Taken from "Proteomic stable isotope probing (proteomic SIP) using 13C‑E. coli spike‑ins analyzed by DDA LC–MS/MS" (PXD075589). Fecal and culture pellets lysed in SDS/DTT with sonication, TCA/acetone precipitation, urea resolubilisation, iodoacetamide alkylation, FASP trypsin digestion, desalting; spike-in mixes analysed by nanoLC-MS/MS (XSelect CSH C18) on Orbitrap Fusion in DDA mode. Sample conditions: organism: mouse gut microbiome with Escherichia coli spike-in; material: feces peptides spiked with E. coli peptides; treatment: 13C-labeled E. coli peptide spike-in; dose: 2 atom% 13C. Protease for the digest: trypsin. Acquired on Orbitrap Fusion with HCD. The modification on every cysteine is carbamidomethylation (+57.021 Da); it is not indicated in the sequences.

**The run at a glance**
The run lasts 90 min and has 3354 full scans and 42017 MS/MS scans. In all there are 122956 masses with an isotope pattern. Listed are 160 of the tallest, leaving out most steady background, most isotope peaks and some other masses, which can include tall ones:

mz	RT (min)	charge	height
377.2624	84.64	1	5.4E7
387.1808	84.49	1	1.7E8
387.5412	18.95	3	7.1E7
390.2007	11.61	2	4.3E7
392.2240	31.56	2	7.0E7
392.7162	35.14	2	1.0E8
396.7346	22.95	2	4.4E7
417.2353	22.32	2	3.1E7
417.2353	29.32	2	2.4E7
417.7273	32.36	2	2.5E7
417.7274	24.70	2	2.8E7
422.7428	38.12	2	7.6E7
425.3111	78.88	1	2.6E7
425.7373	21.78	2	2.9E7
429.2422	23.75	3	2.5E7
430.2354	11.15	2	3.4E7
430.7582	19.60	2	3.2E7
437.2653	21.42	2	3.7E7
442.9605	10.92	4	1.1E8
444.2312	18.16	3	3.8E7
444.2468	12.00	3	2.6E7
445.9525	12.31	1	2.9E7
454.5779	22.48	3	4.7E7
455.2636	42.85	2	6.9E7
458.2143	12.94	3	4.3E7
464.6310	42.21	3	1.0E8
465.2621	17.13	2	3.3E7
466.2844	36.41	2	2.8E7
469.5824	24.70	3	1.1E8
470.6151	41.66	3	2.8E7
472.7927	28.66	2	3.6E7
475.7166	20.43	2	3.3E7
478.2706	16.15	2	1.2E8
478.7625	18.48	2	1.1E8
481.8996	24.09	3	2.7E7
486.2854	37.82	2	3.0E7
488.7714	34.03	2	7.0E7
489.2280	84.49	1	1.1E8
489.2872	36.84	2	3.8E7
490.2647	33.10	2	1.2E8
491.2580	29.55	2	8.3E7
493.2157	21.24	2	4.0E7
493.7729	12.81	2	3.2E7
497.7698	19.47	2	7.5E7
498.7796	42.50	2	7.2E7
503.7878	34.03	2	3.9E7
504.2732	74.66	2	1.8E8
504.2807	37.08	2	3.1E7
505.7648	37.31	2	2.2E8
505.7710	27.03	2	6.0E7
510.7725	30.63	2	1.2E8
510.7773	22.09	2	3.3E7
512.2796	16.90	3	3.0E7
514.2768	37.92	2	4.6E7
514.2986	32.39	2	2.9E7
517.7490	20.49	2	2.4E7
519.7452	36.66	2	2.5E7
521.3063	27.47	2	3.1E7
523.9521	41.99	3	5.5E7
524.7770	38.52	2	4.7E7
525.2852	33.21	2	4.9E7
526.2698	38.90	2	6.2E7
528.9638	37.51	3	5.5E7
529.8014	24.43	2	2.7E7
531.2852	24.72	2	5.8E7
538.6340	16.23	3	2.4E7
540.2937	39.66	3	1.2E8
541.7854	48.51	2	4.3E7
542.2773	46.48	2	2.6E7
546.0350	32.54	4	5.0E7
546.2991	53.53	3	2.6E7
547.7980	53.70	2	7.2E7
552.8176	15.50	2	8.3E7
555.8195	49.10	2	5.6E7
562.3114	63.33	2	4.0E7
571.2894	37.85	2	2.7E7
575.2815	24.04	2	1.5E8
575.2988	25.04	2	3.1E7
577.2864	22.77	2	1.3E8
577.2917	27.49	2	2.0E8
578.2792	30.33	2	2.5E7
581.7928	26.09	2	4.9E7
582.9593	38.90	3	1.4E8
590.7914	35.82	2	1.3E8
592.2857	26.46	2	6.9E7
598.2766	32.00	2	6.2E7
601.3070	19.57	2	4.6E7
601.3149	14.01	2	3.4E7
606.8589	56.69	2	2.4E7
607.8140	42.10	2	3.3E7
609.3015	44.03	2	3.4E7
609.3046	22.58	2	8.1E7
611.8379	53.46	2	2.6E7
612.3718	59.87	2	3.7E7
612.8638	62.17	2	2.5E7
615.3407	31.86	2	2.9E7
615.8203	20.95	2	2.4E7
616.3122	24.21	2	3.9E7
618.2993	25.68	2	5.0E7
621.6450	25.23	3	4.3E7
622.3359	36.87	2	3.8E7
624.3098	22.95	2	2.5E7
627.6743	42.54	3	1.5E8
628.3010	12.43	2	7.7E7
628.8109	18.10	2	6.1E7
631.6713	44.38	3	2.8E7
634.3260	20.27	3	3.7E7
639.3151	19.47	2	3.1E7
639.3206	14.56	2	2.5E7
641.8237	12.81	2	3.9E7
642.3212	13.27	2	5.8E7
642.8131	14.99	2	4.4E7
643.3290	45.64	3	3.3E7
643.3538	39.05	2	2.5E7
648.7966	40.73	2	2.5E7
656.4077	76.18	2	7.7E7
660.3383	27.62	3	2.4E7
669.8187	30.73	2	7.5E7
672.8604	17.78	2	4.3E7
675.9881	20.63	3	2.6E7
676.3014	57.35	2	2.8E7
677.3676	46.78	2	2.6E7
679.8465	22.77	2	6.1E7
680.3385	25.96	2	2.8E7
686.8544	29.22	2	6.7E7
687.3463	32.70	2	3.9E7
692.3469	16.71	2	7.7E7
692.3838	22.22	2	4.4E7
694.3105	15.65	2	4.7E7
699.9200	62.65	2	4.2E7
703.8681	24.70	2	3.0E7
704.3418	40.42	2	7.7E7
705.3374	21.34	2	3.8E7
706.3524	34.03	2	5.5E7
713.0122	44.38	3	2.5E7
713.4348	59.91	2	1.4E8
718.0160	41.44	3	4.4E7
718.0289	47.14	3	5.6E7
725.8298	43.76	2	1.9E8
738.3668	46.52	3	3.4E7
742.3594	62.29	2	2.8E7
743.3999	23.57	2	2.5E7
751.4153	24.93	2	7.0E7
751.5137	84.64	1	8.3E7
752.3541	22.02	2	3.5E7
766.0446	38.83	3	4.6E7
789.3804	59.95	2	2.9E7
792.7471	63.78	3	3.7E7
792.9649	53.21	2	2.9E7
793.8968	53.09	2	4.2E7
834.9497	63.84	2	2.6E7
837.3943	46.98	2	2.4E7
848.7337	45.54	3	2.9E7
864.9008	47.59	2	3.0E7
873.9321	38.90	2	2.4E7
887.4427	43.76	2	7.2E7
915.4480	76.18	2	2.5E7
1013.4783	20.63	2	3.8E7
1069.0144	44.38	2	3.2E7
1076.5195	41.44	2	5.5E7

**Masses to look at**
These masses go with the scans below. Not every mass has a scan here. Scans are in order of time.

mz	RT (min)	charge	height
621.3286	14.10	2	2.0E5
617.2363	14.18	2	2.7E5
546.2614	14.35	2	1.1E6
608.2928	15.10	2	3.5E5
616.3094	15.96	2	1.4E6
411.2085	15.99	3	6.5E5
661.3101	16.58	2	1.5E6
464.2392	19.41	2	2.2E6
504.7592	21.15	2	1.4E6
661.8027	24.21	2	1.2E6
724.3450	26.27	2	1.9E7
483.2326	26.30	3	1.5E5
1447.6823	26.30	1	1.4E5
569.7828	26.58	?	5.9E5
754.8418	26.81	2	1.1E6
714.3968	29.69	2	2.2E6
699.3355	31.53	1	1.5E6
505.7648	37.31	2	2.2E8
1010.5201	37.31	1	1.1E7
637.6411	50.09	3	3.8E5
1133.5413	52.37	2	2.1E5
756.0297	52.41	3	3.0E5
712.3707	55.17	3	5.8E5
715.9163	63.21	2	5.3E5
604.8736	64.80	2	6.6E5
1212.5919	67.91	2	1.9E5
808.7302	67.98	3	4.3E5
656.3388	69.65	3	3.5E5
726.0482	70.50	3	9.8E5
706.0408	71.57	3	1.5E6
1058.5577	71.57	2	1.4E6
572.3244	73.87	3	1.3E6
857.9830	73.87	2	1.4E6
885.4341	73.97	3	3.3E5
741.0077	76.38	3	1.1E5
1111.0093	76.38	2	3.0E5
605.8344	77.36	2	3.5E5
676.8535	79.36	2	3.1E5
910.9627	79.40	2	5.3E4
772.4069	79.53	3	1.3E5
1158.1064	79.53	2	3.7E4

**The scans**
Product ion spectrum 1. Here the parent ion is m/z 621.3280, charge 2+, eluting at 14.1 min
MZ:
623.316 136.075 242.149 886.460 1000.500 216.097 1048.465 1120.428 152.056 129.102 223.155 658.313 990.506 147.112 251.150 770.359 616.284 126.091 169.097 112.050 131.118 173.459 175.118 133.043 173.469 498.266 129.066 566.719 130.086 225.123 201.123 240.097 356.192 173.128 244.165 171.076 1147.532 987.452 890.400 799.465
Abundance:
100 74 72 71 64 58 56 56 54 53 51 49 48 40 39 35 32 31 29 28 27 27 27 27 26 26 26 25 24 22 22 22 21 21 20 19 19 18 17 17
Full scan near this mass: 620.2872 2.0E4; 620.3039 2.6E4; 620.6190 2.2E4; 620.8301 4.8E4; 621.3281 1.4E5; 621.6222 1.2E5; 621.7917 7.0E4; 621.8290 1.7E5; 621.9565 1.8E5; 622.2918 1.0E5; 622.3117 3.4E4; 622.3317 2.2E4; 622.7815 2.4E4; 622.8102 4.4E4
Assignments: 147.112 y1, 886.460 y9, 1000.500 y10, 242.149 b2, 356.192 b3, 129.102 y1-H2O, 130.086 y1-NH3, 201.123 y2-NH3, 225.123 b2-NH3
Peptide call: LQNPTNDAVAAK, 90%

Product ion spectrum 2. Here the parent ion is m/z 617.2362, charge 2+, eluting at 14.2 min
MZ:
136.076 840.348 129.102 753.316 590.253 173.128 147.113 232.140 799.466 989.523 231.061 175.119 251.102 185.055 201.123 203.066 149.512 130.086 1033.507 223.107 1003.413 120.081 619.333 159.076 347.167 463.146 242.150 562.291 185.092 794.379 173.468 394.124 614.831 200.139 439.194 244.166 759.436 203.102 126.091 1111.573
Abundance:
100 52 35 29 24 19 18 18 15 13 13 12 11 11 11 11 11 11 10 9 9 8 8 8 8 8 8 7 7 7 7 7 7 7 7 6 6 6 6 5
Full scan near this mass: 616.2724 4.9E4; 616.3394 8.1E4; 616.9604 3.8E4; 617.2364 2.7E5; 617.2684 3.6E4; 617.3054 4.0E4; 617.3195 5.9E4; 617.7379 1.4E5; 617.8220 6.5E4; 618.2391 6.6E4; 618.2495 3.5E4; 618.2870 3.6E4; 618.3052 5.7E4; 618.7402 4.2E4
Assignments: 175.119 y1, 232.140 y2, 347.167 y3, 590.253 y5, 753.316 y6, 840.348 y7, 1003.413 y8, 231.061 b2, 394.124 b3, 463.146 b4-H2O, 203.066 a2, 223.107 internal-YS-CO, 251.102 internal-YS, 136.076 imm Y
Peptide call: DDYSYNEDGR, 99%

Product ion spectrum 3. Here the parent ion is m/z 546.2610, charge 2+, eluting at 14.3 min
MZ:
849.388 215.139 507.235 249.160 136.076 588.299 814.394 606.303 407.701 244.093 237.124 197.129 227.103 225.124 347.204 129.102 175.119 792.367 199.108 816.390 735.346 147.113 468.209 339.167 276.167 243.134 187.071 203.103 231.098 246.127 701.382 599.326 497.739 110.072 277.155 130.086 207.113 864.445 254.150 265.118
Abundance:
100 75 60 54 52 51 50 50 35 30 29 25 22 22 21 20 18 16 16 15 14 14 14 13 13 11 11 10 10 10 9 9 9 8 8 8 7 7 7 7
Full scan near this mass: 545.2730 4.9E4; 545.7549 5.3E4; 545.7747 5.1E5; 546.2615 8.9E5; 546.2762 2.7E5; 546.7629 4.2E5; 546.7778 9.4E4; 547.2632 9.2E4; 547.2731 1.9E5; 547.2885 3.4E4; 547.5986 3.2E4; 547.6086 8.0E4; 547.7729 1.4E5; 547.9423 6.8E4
Assignments: 175.119 y1, 276.167 y2, 347.204 y3, 507.235 y4, 606.303 y5, 735.346 y6, 792.367 y7, 849.388 y8, 243.134 b2, 588.299 y5-H2O, 225.124 b2-H2O, 339.167 b4-H2O, 468.209 b5-H2O, 215.139 a2, 187.071 internal-GE, 244.093 internal-GGE
Peptide call: ELGGEVCATR, 99%

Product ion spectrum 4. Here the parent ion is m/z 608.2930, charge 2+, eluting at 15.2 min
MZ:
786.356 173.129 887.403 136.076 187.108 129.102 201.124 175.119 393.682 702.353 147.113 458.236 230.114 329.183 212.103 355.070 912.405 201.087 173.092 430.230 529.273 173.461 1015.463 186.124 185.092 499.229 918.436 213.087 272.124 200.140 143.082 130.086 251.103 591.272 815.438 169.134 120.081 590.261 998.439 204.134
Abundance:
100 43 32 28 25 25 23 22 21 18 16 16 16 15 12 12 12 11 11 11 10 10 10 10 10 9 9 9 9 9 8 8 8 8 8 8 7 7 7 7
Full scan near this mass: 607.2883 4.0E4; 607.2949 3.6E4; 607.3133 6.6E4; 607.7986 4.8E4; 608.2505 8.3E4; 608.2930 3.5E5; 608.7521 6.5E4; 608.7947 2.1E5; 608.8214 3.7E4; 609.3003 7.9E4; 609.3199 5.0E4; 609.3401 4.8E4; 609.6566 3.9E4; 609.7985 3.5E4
Assignments: 175.119 y1, 458.236 y4, 529.273 y5, 786.356 y7, 393.682 y7 2+, 887.403 y8, 1015.463 y9, 201.124 b2, 329.183 b3, 430.230 b4, 998.439 y9-NH3, 499.229 y9-H2O 2+, 173.129 a2, 212.103 internal-QT-H2O, 230.114 internal-QT
Peptide call: SLQTPCAPADR, 99%

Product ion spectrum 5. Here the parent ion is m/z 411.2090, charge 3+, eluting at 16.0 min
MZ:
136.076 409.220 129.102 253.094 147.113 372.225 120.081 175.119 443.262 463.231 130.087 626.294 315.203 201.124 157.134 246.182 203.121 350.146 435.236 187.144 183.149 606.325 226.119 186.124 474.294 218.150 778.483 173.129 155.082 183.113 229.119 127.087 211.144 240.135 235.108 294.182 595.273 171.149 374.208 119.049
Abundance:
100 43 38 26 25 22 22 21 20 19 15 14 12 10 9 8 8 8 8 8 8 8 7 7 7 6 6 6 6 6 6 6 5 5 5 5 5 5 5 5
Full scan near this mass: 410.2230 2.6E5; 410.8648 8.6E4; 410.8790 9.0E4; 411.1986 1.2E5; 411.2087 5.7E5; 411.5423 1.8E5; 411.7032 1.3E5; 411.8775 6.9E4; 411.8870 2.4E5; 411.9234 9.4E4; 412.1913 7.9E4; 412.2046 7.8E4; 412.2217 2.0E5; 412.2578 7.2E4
Assignments: 147.113 y1, 218.150 y2, 315.203 y3, 372.225 y4, 443.262 y5, 606.325 y6, 253.094 b2, 350.146 b3, 463.231 b4, 626.294 b5, 129.102 y1-H2O, 130.087 y1-NH3, 201.124 y2-NH3, 435.236 a4, 127.087 internal-GP-CO, 155.082 internal-GP, 183.149 internal-PI-CO, 211.144 internal-PI, 226.119 internal-AGP, 235.108 internal-YA, 374.208 internal-PIY, 136.076 imm Y
Peptide call: DHPIYYAGPAK, 99%

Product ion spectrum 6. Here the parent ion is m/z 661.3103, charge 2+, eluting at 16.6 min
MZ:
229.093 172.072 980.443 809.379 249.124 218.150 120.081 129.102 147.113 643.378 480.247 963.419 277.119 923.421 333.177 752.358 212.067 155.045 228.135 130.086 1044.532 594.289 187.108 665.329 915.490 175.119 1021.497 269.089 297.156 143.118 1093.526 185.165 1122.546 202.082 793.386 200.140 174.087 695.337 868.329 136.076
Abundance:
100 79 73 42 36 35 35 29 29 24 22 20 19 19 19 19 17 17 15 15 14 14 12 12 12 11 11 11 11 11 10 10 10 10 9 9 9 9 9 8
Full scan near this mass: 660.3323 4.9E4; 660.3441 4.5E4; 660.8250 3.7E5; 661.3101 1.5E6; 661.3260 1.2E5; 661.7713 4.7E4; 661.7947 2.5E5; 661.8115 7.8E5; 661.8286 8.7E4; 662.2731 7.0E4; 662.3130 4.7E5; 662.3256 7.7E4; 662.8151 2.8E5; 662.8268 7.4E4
Assignments: 147.113 y1, 218.150 y2, 333.177 y3, 480.247 y4, 594.289 y5, 695.337 y6, 752.358 y7, 809.379 y8, 923.421 y9, 980.443 y10, 1093.526 y11, 172.072 b2, 229.093 b3, 129.102 y1-H2O, 130.086 y1-NH3, 200.140 y2-H2O, 963.419 y10-NH3, 155.045 b2-NH3, 212.067 b3-NH3, 228.135 internal-GGL, 120.081 imm F
Peptide call: NGGLGNGGTNFDAK, 99%

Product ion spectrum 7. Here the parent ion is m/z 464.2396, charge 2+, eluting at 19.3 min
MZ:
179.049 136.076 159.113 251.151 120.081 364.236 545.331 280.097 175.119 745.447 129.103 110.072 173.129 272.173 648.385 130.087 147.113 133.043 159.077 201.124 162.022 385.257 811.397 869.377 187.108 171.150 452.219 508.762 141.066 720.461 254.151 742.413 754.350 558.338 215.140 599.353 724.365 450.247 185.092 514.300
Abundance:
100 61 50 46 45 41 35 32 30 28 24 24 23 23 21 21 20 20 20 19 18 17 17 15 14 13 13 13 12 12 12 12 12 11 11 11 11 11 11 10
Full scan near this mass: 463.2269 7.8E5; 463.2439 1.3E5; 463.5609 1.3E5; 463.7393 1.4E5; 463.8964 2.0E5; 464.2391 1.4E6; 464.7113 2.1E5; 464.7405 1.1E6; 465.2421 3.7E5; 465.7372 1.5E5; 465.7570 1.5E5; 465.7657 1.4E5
Assignments: 179.049 y1, 280.097 y2, 251.151 b2, 364.236 b3, 648.385 b7, 110.072 imm H, 133.043 imm C(cam)
Peptide call: LHLVGGATC, 99%

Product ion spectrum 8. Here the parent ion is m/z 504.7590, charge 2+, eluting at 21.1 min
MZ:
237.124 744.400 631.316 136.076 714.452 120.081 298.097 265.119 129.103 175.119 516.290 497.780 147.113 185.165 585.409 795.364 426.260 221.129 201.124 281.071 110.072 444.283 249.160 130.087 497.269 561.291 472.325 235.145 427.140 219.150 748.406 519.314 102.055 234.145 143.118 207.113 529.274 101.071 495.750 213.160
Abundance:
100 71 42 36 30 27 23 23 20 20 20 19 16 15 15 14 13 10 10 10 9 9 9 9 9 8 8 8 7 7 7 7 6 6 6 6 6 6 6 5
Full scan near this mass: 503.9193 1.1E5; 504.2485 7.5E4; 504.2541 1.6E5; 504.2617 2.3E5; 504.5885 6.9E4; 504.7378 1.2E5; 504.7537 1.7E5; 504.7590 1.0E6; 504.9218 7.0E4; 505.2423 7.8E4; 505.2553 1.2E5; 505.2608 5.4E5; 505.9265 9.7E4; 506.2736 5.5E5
Assignments: 175.119 y1, 516.290 y4, 631.316 y5, 744.400 y6, 265.119 b2, 237.124 a2, 495.750 parent-H2O 2+, 136.076 imm Y
Peptide call: TYIDNLNR, 99%

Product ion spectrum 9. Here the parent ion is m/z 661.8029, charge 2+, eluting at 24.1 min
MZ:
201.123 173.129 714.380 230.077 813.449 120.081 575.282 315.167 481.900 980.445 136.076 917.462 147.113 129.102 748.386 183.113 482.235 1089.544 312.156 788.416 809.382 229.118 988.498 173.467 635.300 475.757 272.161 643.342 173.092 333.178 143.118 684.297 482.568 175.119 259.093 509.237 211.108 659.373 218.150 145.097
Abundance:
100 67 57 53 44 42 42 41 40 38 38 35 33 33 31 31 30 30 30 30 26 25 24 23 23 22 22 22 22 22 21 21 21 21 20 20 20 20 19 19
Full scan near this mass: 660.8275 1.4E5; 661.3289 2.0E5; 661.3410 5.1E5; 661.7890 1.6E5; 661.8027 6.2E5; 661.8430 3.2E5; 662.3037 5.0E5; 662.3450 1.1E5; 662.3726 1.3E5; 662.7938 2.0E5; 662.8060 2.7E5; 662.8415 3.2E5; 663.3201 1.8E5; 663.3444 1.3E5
Compared with scan 6, this peptide measures about 0.99 Da heavier. Recurring here: scan 6's y1, y2, y3, y8 and y10. Moved by the same mass: that scan's b3 to 230.077.
Assignments: 147.113 y1, 218.150 y2, 333.178 y3, 809.382 y8, 980.445 y10, 230.077 b3, 129.102 y1-H2O, 201.123 y2-NH3, 315.167 y3-H2O, 120.081 imm F
Peptide call: N(+0.98)GGLGNGGTNFDAK, 90%

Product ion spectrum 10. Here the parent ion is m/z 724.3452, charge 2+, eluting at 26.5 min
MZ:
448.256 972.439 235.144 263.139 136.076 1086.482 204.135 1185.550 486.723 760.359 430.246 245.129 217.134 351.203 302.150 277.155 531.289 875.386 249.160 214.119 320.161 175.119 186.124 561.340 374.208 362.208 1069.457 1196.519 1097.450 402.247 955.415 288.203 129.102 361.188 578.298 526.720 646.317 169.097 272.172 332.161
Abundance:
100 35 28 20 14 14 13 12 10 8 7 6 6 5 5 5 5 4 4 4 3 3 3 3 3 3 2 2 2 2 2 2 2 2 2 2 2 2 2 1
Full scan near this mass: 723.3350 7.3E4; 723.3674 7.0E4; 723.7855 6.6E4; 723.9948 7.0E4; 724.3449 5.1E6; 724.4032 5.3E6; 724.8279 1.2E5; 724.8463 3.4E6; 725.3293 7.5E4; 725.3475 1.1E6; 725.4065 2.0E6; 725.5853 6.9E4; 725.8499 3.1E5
Assignments: 175.119 y1, 288.203 y2, 402.247 y3, 531.289 y4, 646.317 y5, 760.359 y6, 875.386 y7, 972.439 y8, 486.723 y8 2+, 1086.482 y9, 1185.550 y10, 263.139 b2, 362.208 b3, 955.415 y8-NH3, 1069.457 y9-NH3, 245.129 b2-H2O, 235.144 a2, 186.124 internal-VN-CO, 214.119 internal-VN, 136.076 imm Y
Peptide call: YVVNPDNDENLR, 99%

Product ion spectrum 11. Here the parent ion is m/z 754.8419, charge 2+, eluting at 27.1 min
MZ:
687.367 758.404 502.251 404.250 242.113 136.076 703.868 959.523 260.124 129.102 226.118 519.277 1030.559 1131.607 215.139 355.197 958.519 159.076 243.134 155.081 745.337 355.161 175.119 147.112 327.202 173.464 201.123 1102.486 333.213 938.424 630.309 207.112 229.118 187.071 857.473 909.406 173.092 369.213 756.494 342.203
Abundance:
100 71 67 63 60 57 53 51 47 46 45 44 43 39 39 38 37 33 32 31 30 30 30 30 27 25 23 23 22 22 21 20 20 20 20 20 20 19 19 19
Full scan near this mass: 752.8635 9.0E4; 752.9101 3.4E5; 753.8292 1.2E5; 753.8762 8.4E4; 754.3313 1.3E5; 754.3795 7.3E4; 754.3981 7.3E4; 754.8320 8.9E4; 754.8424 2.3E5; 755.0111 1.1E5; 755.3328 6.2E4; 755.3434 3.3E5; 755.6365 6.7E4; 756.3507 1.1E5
Assignments: 147.112 y1, 502.251 y4, 630.309 y6, 745.337 y7, 1102.486 y10, 173.092 b2, 129.102 y1-H2O, 155.081 b2-H2O, 226.118 b3-H2O, 355.161 internal-GAPE, 136.076 imm Y
Peptide call: ATAYDEIDGAPEEK, 90%

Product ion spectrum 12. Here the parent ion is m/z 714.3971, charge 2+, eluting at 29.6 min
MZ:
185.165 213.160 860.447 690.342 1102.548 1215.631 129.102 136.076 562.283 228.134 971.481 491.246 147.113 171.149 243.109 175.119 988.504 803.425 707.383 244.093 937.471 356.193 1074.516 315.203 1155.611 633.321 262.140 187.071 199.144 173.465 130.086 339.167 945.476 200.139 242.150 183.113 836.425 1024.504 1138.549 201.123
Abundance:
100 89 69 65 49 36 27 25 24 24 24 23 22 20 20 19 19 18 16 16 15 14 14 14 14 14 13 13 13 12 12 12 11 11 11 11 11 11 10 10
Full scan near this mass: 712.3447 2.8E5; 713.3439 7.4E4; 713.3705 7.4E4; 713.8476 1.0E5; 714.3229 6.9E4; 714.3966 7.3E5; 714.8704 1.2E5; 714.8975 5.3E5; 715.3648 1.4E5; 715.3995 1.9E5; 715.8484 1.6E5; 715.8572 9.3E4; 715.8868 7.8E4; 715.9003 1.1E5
Assignments: 147.113 y1, 262.140 y2, 491.246 y4, 562.283 y5, 633.321 y6, 690.342 y7, 803.425 y8, 860.447 y9, 988.504 y10, 1102.548 y11, 1215.631 y12, 213.160 b2, 129.102 y1-H2O, 130.086 y1-NH3, 971.481 y10-NH3, 185.165 a2, 200.139 internal-IN-CO, 228.134 internal-IN, 242.150 internal-LGA, 243.109 internal-NQ, 244.093 internal-QD, 356.193 internal-INQ
Peptide call: IVINQGLGAATQDK, 99%

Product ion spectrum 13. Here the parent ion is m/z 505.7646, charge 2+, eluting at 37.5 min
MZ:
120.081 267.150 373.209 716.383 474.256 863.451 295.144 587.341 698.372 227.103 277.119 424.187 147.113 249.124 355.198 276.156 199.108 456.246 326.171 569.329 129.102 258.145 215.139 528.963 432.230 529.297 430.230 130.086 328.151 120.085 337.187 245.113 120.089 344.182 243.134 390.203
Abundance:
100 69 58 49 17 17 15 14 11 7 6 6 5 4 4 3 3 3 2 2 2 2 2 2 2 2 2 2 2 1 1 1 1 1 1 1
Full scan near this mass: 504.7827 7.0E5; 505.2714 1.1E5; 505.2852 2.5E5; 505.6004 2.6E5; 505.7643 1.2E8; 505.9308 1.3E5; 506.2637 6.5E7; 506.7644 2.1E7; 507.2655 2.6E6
Assignments: 147.113 y1, 276.156 y2, 373.209 y3, 474.256 y4, 587.341 y5, 716.383 y6, 863.451 y7, 432.230 y7 2+, 295.144 b2, 424.187 b3, 129.102 y1-H2O, 130.086 y1-NH3, 258.145 y2-H2O, 355.198 y3-H2O, 456.246 y4-H2O, 569.329 y5-H2O, 698.372 y6-H2O, 267.150 a2, 199.108 internal-TP, 215.139 internal-IT, 227.103 internal-PE, 243.134 internal-EI, 249.124 internal-FE-CO, 277.119 internal-FE, 326.171 internal-EIT-H2O, 328.151 internal-TPE, 344.182 internal-EIT, 390.203 internal-FEI, 120.081 imm F
Peptide call: FFEITPEK, 99%

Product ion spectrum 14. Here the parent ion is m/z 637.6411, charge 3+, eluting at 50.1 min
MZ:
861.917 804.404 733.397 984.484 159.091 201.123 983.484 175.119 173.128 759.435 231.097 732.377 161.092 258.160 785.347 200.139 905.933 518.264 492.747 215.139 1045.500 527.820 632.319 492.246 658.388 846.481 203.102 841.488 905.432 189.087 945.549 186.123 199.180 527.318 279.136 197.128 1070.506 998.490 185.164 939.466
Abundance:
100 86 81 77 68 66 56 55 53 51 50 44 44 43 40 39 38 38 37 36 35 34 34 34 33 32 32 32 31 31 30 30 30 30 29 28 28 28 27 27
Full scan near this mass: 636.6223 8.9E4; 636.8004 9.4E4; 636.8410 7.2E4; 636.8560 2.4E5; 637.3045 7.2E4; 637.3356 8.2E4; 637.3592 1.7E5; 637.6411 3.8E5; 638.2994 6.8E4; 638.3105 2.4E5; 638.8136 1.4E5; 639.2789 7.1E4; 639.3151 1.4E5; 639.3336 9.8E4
Assignments: 175.119 y1, 518.264 y8 2+, 632.319 y10 2+, 732.377 y12 2+, 804.404 y14 2+, 861.917 y15 2+, 905.432 y16 2+, 189.087 b2, 161.092 a2, 905.933 y16 2+ 13C
Peptide call: TSDGSSLIDFDAEEIRR, 90%

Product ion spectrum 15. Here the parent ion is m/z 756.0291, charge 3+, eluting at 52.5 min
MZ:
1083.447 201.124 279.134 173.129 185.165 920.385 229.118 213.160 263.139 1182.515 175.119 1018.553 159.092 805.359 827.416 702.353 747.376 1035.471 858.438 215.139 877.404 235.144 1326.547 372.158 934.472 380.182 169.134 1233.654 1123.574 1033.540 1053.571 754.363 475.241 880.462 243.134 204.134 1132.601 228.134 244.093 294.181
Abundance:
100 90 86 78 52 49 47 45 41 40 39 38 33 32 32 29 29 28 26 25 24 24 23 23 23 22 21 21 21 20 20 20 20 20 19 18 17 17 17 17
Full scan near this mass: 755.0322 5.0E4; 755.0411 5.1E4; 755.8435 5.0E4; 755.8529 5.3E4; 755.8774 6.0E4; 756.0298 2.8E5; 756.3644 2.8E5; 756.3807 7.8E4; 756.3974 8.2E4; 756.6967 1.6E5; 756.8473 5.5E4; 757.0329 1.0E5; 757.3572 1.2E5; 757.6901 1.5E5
Assignments: 175.119 y1, 475.241 y3, 805.359 y6, 920.385 y7, 1083.447 y8, 1182.515 y9, 213.160 b2, 185.165 a2, 159.092 imm W
Peptide call: LVLEAAGSNTQVYDTNDWNR, 90%

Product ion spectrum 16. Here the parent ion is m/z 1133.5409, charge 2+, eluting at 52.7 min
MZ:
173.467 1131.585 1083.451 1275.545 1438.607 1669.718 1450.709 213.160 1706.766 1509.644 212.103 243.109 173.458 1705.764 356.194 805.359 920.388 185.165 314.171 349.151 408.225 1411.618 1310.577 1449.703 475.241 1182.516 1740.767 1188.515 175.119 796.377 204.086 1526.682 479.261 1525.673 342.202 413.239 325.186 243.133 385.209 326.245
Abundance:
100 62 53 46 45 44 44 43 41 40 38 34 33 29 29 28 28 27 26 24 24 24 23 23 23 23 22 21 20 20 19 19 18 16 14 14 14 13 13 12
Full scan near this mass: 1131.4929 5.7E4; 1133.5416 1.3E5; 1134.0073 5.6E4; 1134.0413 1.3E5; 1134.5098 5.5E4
The same neutral mass as scan 15, in a different charge state and at about the same time. Recurring here: that scan's b2, y1, y3, y6, y7, y8 and y9.
Assignments: 175.119 y1, 475.241 y3, 805.359 y6, 920.388 y7, 1083.451 y8, 1182.516 y9, 1310.577 y10, 1411.618 y11, 1525.673 y12, 1669.718 y14, 1740.767 y15, 213.160 b2, 326.245 b3, 185.165 a2, 314.171 internal-LEA, 342.202 internal-VLE, 385.209 internal-LEAA, 413.239 internal-VLEA, 1526.682 y12 13C
Peptide call: LVLEAAGSNTQVYDTNDWNR, 99%

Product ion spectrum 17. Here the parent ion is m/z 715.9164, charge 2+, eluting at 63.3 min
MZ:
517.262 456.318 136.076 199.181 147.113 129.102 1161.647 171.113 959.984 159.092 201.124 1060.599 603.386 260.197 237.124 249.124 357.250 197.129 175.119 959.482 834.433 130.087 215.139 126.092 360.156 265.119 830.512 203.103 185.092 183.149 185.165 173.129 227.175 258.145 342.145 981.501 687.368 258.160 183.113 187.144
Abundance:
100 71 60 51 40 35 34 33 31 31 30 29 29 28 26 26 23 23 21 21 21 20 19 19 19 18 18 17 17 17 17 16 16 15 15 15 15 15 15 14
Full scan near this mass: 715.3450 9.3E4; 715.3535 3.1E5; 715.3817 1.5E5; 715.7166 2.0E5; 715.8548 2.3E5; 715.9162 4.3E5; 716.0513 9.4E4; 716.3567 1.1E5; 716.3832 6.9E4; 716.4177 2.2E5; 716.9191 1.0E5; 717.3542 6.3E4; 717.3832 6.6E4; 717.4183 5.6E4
Assignments: 147.113 y1, 260.197 y2, 456.318 y4, 603.386 y5, 830.512 y7, 1060.599 y9, 1161.647 y10, 171.113 b2, 129.102 y1-H2O, 130.087 y1-NH3, 258.145 internal-GVT
Peptide call: IGVTTENIFPVIK, 99%

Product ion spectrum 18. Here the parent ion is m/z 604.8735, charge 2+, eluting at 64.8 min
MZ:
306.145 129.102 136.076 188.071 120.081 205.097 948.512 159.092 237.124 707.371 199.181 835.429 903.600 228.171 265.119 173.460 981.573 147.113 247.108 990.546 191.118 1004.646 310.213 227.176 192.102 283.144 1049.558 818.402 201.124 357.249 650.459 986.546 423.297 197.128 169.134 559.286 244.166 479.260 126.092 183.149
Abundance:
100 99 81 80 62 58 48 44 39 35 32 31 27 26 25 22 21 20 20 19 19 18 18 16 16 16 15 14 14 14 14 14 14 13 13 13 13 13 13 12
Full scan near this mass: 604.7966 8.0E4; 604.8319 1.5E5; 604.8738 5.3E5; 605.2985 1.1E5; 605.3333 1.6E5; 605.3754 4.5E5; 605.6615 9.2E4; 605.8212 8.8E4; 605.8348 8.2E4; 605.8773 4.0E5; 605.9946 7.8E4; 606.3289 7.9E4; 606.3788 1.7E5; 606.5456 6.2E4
Assignments: 205.097 y1, 306.145 y2, 559.286 y5, 981.573 y9, 228.171 b2, 650.459 b6, 903.600 b9, 1004.646 b10, 310.213 internal-PVL, 423.297 internal-PVLL, 159.092 imm W
Peptide call: VKPVLLGPVTW, 70%; alternatively something else, 30%

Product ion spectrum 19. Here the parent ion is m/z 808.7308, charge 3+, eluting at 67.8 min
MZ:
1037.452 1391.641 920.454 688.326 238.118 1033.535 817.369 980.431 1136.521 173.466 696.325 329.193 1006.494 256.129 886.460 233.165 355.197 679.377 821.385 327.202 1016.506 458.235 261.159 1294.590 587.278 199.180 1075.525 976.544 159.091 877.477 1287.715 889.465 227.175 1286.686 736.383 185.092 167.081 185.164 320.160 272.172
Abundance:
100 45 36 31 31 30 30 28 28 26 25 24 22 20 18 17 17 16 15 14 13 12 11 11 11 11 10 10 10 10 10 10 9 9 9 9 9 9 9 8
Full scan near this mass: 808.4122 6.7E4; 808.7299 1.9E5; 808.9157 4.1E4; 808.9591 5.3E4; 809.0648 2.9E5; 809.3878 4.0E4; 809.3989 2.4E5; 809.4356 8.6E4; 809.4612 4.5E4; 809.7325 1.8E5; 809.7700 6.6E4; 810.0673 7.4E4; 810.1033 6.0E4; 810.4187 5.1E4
Assignments: 272.172 y2, 329.193 y3, 458.235 y4, 587.278 y5, 688.326 y6, 817.369 y7, 980.431 y8, 1037.452 y9, 1136.521 y10, 1294.590 y12, 1391.641 y13, 696.325 y13 2+, 227.175 b2, 821.385 b7, 920.454 b8, 1033.535 b9, 199.180 a2, 167.081 internal-PS-H2O, 185.092 internal-PS, 238.118 internal-PSA-H2O, 256.129 internal-PSA, 320.160 internal-VGY, 355.197 internal-PSAV
Peptide call: LIDCVGYVIPSAVGYETEEGPR, 99%

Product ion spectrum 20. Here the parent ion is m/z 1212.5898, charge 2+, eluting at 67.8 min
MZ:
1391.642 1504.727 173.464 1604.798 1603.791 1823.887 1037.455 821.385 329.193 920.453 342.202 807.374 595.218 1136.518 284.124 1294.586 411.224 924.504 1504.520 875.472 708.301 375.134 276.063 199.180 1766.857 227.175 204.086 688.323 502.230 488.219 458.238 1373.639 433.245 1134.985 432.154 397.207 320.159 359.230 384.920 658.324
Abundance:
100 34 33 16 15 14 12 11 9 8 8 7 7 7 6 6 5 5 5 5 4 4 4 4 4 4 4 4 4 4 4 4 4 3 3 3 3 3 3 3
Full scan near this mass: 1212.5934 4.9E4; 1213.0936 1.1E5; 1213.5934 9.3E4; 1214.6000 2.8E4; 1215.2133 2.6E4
Same neutral mass as scan 19, at another charge and at about the same time. The peaks in common include scan 19's b8, y3, y4, y6, y9, y10, y12 and y13.
Assignments: 329.193 y3, 458.238 y4, 688.323 y6, 1037.455 y9, 1136.518 y10, 1294.586 y12, 1391.642 y13, 1504.727 y14, 1603.791 y15, 1766.857 y16, 1823.887 y17, 227.175 b2, 342.202 b3, 502.230 b4, 658.324 b6, 821.385 b7, 920.453 b8, 1373.639 y13-H2O, 199.180 a2, 276.063 internal-DC, 284.124 internal-EGP, 320.159 internal-VGY, 375.134 internal-DCV, 432.154 internal-DCVG, 433.245 internal-GYVI, 488.219 internal-IDCV, 1604.798 y15 13C
Peptide call: LIDCVGYVIPSAVGYETEEGPR, 99%

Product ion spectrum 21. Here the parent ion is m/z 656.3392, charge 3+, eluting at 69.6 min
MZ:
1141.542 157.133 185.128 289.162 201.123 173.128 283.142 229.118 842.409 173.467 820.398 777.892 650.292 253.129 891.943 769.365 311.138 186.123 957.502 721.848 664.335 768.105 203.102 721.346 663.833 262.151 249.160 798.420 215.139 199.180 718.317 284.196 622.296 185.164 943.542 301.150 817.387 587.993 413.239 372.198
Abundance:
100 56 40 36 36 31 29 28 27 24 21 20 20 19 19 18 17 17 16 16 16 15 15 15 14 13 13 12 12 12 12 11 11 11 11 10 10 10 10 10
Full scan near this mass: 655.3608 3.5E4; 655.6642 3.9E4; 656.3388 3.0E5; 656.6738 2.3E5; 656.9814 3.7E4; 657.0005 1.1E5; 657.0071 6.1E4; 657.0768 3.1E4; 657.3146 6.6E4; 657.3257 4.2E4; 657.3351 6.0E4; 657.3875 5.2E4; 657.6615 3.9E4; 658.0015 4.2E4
Assignments: 289.162 y2, 622.296 y5, 769.365 y6, 1141.542 y9, 663.833 y11 2+, 721.346 y12 2+, 777.892 y13 2+, 842.409 y14 2+, 891.943 y15 2+, 185.128 b2, 284.196 b3, 413.239 b4, 157.133 a2, 186.123 internal-GK, 201.123 internal-VE-CO, 229.118 internal-VE, 301.150 internal-DGK, 664.335 y11 2+ 13C, 721.848 y12 2+ 13C
Peptide call: ALVELDGKPFQFFADNR, 99%

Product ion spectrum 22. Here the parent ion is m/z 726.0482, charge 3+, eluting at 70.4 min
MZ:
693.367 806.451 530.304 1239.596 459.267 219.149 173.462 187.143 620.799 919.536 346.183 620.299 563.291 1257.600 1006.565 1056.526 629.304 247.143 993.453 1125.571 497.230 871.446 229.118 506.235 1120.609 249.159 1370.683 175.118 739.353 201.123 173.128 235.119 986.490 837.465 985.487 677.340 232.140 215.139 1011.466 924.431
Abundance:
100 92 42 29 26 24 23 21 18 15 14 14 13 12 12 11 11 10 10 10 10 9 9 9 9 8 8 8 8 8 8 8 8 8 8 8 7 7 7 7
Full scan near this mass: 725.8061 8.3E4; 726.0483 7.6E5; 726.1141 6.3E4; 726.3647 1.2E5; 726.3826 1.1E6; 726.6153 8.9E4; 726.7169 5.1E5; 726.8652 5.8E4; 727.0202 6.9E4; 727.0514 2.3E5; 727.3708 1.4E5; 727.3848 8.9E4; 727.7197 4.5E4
Assignments: 175.118 y1, 232.140 y2, 346.183 y3, 459.267 y4, 530.304 y5, 693.367 y6, 806.451 y7, 919.536 y8, 1006.565 y9, 1120.609 y10, 247.143 b2, 871.446 b7, 985.487 b8, 1056.526 b9, 1257.600 b11, 629.304 b11 2+, 1370.683 b12, 1239.596 b11-H2O, 620.299 b11-H2O 2+, 219.149 a2, 173.128 internal-SI-CO, 201.123 internal-SI, 235.119 internal-PH, 739.353 internal-PHYNLN, 620.799 b11-H2O 2+ 13C, 986.490 b8 13C
Peptide call: FVPHYNLNANSIIYALNGR, 99%

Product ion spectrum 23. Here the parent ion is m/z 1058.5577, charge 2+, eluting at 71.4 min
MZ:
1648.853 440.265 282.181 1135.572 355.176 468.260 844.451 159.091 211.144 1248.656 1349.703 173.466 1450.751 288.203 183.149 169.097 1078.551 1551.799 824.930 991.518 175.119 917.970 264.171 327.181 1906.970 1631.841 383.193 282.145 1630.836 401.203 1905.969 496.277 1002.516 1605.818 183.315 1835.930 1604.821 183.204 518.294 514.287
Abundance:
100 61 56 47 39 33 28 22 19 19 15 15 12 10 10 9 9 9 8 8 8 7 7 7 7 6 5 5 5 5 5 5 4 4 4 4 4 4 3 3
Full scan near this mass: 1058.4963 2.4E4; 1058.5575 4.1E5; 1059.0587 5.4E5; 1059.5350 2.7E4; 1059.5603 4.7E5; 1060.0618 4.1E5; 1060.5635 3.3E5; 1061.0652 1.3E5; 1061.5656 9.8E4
Assignments: 175.119 y1, 288.203 y2, 518.294 y4, 844.451 y7, 991.518 y8, 1078.551 y9, 1135.572 y10, 1248.656 y11, 1349.703 y12, 1450.751 y13, 1551.799 y14, 1648.853 y15, 824.930 y15 2+, 917.970 y16 2+, 1905.969 y17, 211.144 b2, 282.181 b3, 468.260 b4, 1630.836 y15-H2O, 264.171 b3-H2O, 183.149 a2, 440.265 a4, 169.097 internal-PA, 355.176 internal-PAW, 401.203 internal-PTTT, 514.287 internal-PTTTI, 159.091 imm W, 1631.841 y15-H2O 13C, 1906.970 y17 13C
Peptide call: LPAWPTTTIGSFPQTTEIR, 99%

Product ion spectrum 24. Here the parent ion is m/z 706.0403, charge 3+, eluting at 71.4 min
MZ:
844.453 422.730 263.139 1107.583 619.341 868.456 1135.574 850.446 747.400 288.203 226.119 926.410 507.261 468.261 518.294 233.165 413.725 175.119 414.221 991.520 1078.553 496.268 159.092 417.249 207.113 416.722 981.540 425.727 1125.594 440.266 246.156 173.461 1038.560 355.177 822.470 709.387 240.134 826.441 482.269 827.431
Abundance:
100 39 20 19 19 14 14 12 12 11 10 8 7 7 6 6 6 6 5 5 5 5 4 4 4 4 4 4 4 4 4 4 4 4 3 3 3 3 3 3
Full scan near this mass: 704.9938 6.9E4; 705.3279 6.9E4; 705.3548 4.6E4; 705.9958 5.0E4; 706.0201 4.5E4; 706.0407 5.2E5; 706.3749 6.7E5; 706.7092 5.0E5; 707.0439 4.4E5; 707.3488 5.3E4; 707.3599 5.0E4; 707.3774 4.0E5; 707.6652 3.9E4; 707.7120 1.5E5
The same neutral mass as scan 23, in a different charge state and at about the same time. Shared peaks include that scan's b4, y1, y2, y4, y7, y8, y9 and y10.
Assignments: 175.119 y1, 288.203 y2, 417.249 y3, 518.294 y4, 619.341 y5, 747.400 y6, 844.453 y7, 422.730 y7 2+, 991.520 y8, 496.268 y8 2+, 1078.553 y9, 1135.574 y10, 468.261 b4, 868.456 b8, 981.540 b9, 1038.560 b10, 1125.594 b11, 826.441 y7-H2O, 827.431 y7-NH3, 413.725 y7-H2O 2+, 414.221 y7-NH3 2+, 850.446 b8-H2O, 1107.583 b11-H2O, 440.266 a4, 226.119 internal-PQ, 355.177 internal-PAW, 159.092 imm W
Peptide call: LPAWPTTTIGSFPQTTEIR, 99%

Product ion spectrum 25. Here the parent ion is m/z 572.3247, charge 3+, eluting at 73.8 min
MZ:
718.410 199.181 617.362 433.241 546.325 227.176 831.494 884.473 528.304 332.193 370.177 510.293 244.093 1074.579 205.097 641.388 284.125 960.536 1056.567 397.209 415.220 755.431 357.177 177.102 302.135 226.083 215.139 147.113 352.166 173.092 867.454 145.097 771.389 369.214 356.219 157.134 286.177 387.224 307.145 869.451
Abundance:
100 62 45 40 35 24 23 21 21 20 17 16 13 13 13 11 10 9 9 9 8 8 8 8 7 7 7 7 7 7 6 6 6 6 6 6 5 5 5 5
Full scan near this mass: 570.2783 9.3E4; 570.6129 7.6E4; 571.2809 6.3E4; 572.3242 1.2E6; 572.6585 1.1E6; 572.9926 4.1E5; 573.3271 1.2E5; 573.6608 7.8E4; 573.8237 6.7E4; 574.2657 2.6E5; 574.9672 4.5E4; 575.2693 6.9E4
Assignments: no assignments
Peptide call: unidentified

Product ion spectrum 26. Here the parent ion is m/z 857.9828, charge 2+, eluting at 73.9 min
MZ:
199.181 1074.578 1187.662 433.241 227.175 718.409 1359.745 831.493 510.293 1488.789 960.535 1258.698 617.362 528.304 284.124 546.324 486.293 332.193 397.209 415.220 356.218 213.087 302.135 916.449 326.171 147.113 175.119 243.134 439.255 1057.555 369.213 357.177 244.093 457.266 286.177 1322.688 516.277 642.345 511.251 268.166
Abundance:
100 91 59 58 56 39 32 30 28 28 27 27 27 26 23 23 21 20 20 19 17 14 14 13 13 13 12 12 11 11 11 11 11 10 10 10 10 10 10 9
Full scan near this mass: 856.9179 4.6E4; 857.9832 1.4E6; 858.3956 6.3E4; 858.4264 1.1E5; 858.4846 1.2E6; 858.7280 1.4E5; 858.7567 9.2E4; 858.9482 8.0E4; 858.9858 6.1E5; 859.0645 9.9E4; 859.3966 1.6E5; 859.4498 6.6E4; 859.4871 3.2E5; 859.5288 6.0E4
Assignments: no assignments
Peptide call: unassigned

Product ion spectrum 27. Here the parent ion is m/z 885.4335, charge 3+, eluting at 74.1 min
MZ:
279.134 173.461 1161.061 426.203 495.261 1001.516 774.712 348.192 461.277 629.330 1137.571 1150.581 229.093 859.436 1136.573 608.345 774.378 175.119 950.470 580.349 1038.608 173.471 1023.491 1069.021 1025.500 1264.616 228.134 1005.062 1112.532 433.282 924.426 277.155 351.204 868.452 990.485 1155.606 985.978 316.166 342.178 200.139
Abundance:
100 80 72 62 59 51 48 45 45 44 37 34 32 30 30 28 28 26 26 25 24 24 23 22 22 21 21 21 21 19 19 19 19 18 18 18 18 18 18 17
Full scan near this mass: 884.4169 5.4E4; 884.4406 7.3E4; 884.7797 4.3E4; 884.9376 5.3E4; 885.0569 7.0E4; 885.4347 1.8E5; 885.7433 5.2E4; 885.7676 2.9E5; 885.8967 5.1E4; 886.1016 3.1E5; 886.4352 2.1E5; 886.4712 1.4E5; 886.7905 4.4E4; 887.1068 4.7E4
Assignments: 175.119 y1, 950.470 y8, 1150.581 y10, 859.436 y15 2+, 1025.500 y18 2+, 1069.021 y19 2+, 1112.532 y20 2+, 1161.061 y21 2+, 774.378 y21 3+, 316.166 b3-H2O, 774.712 y21 3+ 13C
Peptide call: GIYPSSANFTTDLHSLGQYIQEGR, 90%

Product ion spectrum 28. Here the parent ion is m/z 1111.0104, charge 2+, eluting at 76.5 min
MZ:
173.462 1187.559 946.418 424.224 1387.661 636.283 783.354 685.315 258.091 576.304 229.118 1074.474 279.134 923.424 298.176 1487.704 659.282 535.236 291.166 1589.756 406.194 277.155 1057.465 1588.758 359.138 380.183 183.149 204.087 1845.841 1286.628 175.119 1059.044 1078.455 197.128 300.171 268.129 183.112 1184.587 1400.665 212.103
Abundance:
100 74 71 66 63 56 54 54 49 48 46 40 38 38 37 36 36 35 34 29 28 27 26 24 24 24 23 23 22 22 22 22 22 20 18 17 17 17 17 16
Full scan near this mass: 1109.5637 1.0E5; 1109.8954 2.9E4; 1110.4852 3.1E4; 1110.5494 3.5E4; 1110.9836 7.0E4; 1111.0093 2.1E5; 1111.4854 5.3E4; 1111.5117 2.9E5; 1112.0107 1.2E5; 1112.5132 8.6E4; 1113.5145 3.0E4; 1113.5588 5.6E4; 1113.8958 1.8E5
Assignments: 291.166 y3, 406.194 y4, 535.236 y5, 636.283 y6, 783.354 y7, 946.418 y8, 1074.474 y9, 1187.559 y10, 1286.628 y11, 1400.665 y12, 1487.704 y13, 1588.758 y14, 1845.841 y16, 923.424 y16 2+, 229.118 b2, 258.091 internal-PC, 359.138 internal-PCT, 659.282 internal-PCTSNV, 1589.756 y14 13C
Peptide call: LDFPCTSNVLQYFTEDGSK, 99%

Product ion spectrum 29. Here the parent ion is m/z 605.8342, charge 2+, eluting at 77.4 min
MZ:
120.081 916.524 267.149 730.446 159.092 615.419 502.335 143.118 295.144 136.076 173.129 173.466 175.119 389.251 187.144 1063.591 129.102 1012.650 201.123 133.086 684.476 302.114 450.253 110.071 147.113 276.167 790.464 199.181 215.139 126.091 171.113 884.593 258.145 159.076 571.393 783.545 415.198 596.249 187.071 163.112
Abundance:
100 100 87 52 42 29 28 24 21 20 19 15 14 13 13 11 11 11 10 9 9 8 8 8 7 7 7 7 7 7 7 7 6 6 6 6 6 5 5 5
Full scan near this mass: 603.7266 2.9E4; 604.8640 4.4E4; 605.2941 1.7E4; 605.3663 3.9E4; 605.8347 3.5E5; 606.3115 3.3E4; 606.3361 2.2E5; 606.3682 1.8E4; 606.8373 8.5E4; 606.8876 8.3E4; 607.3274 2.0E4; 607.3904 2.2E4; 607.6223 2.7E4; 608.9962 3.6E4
Assignments: 175.119 y1, 276.167 y2, 389.251 y3, 502.335 y4, 615.419 y5, 730.446 y6, 916.524 y7, 1063.591 y8, 295.144 b2, 596.249 b4, 450.253 y7-NH3 2+, 267.149 a2, 187.144 internal-IT-CO, 215.139 internal-IT, 302.114 internal-WD, 415.198 internal-WDI, 120.081 imm F, 159.092 imm W
Peptide call: FFWDIIITR, 99%

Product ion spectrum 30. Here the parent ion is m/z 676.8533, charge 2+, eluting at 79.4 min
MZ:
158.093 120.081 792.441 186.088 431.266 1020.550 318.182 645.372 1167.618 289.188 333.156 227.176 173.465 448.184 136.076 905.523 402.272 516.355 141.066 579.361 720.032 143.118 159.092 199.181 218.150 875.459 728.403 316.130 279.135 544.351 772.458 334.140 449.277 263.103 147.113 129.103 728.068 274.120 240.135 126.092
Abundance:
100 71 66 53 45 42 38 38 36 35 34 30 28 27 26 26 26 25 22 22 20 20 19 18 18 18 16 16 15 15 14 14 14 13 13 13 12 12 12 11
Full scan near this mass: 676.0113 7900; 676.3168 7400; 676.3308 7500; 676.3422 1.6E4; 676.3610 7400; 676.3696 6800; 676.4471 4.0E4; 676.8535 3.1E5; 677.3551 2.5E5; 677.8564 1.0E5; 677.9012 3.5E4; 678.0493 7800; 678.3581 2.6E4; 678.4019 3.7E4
Assignments: 147.113 y1, 218.150 y2, 289.188 y3, 402.272 y4, 645.372 y6, 792.441 y7, 905.523 y8, 1020.550 y9, 1167.618 y10, 186.088 b2, 333.156 b3, 448.184 b4, 129.103 y1-H2O, 316.130 b3-NH3, 158.093 a2, 263.103 internal-FD, 318.182 internal-IFG, 334.140 internal-AFD, 120.081 imm F, 159.092 imm W
Peptide call: NAFDIFGWLAAK, 99%

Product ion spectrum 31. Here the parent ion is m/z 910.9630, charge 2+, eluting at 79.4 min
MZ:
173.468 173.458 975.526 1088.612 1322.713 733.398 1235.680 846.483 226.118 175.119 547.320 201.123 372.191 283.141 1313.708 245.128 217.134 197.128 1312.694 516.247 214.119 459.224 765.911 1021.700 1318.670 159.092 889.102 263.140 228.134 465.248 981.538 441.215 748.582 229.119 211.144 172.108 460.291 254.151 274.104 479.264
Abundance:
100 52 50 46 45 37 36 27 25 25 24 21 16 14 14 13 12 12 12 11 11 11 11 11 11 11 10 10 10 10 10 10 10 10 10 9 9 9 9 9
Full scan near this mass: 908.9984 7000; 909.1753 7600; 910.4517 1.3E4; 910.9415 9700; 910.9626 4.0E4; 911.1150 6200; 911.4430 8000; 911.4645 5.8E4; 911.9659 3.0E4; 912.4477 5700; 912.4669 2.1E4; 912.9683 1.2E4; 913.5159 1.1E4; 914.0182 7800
Assignments: 175.119 y1, 460.291 y4, 547.320 y5, 733.398 y6, 846.483 y7, 975.526 y8, 1088.612 y9, 1235.680 y10, 1322.713 y11, 274.104 b3, 479.264 y8-H2O 2+, 226.118 internal-PQ, 283.141 internal-GPQ, 516.247 internal-ELWS, 159.092 imm W
Peptide call: SEGPQSFIELWSSVVR, 99%

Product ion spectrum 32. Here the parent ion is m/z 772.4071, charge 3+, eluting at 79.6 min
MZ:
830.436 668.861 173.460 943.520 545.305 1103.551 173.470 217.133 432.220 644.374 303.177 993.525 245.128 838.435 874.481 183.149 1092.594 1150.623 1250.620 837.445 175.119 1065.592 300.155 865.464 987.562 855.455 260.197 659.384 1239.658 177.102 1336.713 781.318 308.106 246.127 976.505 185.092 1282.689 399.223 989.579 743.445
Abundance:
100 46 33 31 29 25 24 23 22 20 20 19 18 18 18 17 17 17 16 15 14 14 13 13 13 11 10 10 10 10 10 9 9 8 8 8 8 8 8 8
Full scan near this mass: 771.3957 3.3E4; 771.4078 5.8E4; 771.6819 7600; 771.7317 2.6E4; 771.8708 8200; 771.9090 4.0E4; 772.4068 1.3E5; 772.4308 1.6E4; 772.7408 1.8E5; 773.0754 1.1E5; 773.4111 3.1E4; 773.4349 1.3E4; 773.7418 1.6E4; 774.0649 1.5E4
Assignments: 175.119 y1, 303.177 y2, 432.220 y3, 545.305 y4, 644.374 y5, 830.436 y7, 943.520 y8, 1103.551 y9, 1250.620 y10, 855.455 b8, 1065.592 b10, 837.445 b8-H2O, 838.435 b8-NH3, 300.155 internal-ALD, 308.106 internal-FC, 399.223 internal-IGEV
Peptide call: LALDNNLTPIFCIGEVLEQR, 99%
Probably co-isolated: GFPFVQTFLEDIK/2 at m/z 770.91, with 260.197 y2, 865.464 y7, 993.525 y8, 1092.594 y9, 1239.658 y10, 1336.713 y11

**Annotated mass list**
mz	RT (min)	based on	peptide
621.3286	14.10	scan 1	LQNPTNDAVAAK
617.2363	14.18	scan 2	DDYSYNEDGR
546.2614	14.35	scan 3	ELGGEVCATR
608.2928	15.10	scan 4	SLQTPCAPADR
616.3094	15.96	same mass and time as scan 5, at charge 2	DHPIYYAGPAK
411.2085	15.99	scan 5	DHPIYYAGPAK
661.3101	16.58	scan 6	NGGLGNGGTNFDAK
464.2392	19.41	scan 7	LHLVGGATC
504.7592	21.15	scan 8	TYIDNLNR
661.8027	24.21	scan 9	N(+0.98)GGLGNGGTNFDAK
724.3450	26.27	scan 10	YVVNPDNDENLR
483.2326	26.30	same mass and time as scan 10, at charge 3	YVVNPDNDENLR
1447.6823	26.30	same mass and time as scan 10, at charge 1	YVVNPDNDENLR
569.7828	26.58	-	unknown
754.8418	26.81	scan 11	ATAYDEIDGAPEEK
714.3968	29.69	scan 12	IVINQGLGAATQDK
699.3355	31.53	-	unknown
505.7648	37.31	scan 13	FFEITPEK
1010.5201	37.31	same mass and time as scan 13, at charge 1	FFEITPEK
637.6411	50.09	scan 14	TSDGSSLIDFDAEEIRR
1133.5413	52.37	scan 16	LVLEAAGSNTQVYDTNDWNR
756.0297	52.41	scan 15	LVLEAAGSNTQVYDTNDWNR
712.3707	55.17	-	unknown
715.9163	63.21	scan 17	IGVTTENIFPVIK
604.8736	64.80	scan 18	VKPVLLGPVTW (uncertain)
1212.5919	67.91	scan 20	LIDCVGYVIPSAVGYETEEGPR
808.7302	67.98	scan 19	LIDCVGYVIPSAVGYETEEGPR
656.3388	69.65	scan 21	ALVELDGKPFQFFADNR
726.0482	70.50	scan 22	FVPHYNLNANSIIYALNGR
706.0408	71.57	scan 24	LPAWPTTTIGSFPQTTEIR
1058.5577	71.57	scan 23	LPAWPTTTIGSFPQTTEIR
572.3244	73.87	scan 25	unknown
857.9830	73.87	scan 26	unknown
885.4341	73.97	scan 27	GIYPSSANFTTDLHSLGQYIQEGR
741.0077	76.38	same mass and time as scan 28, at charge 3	LDFPCTSNVLQYFTEDGSK
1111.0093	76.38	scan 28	LDFPCTSNVLQYFTEDGSK
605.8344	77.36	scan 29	FFWDIIITR
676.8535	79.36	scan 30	NAFDIFGWLAAK
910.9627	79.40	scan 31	SEGPQSFIELWSSVVR
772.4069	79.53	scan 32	LALDNNLTPIFCIGEVLEQR
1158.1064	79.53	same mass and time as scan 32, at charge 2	LALDNNLTPIFCIGEVLEQR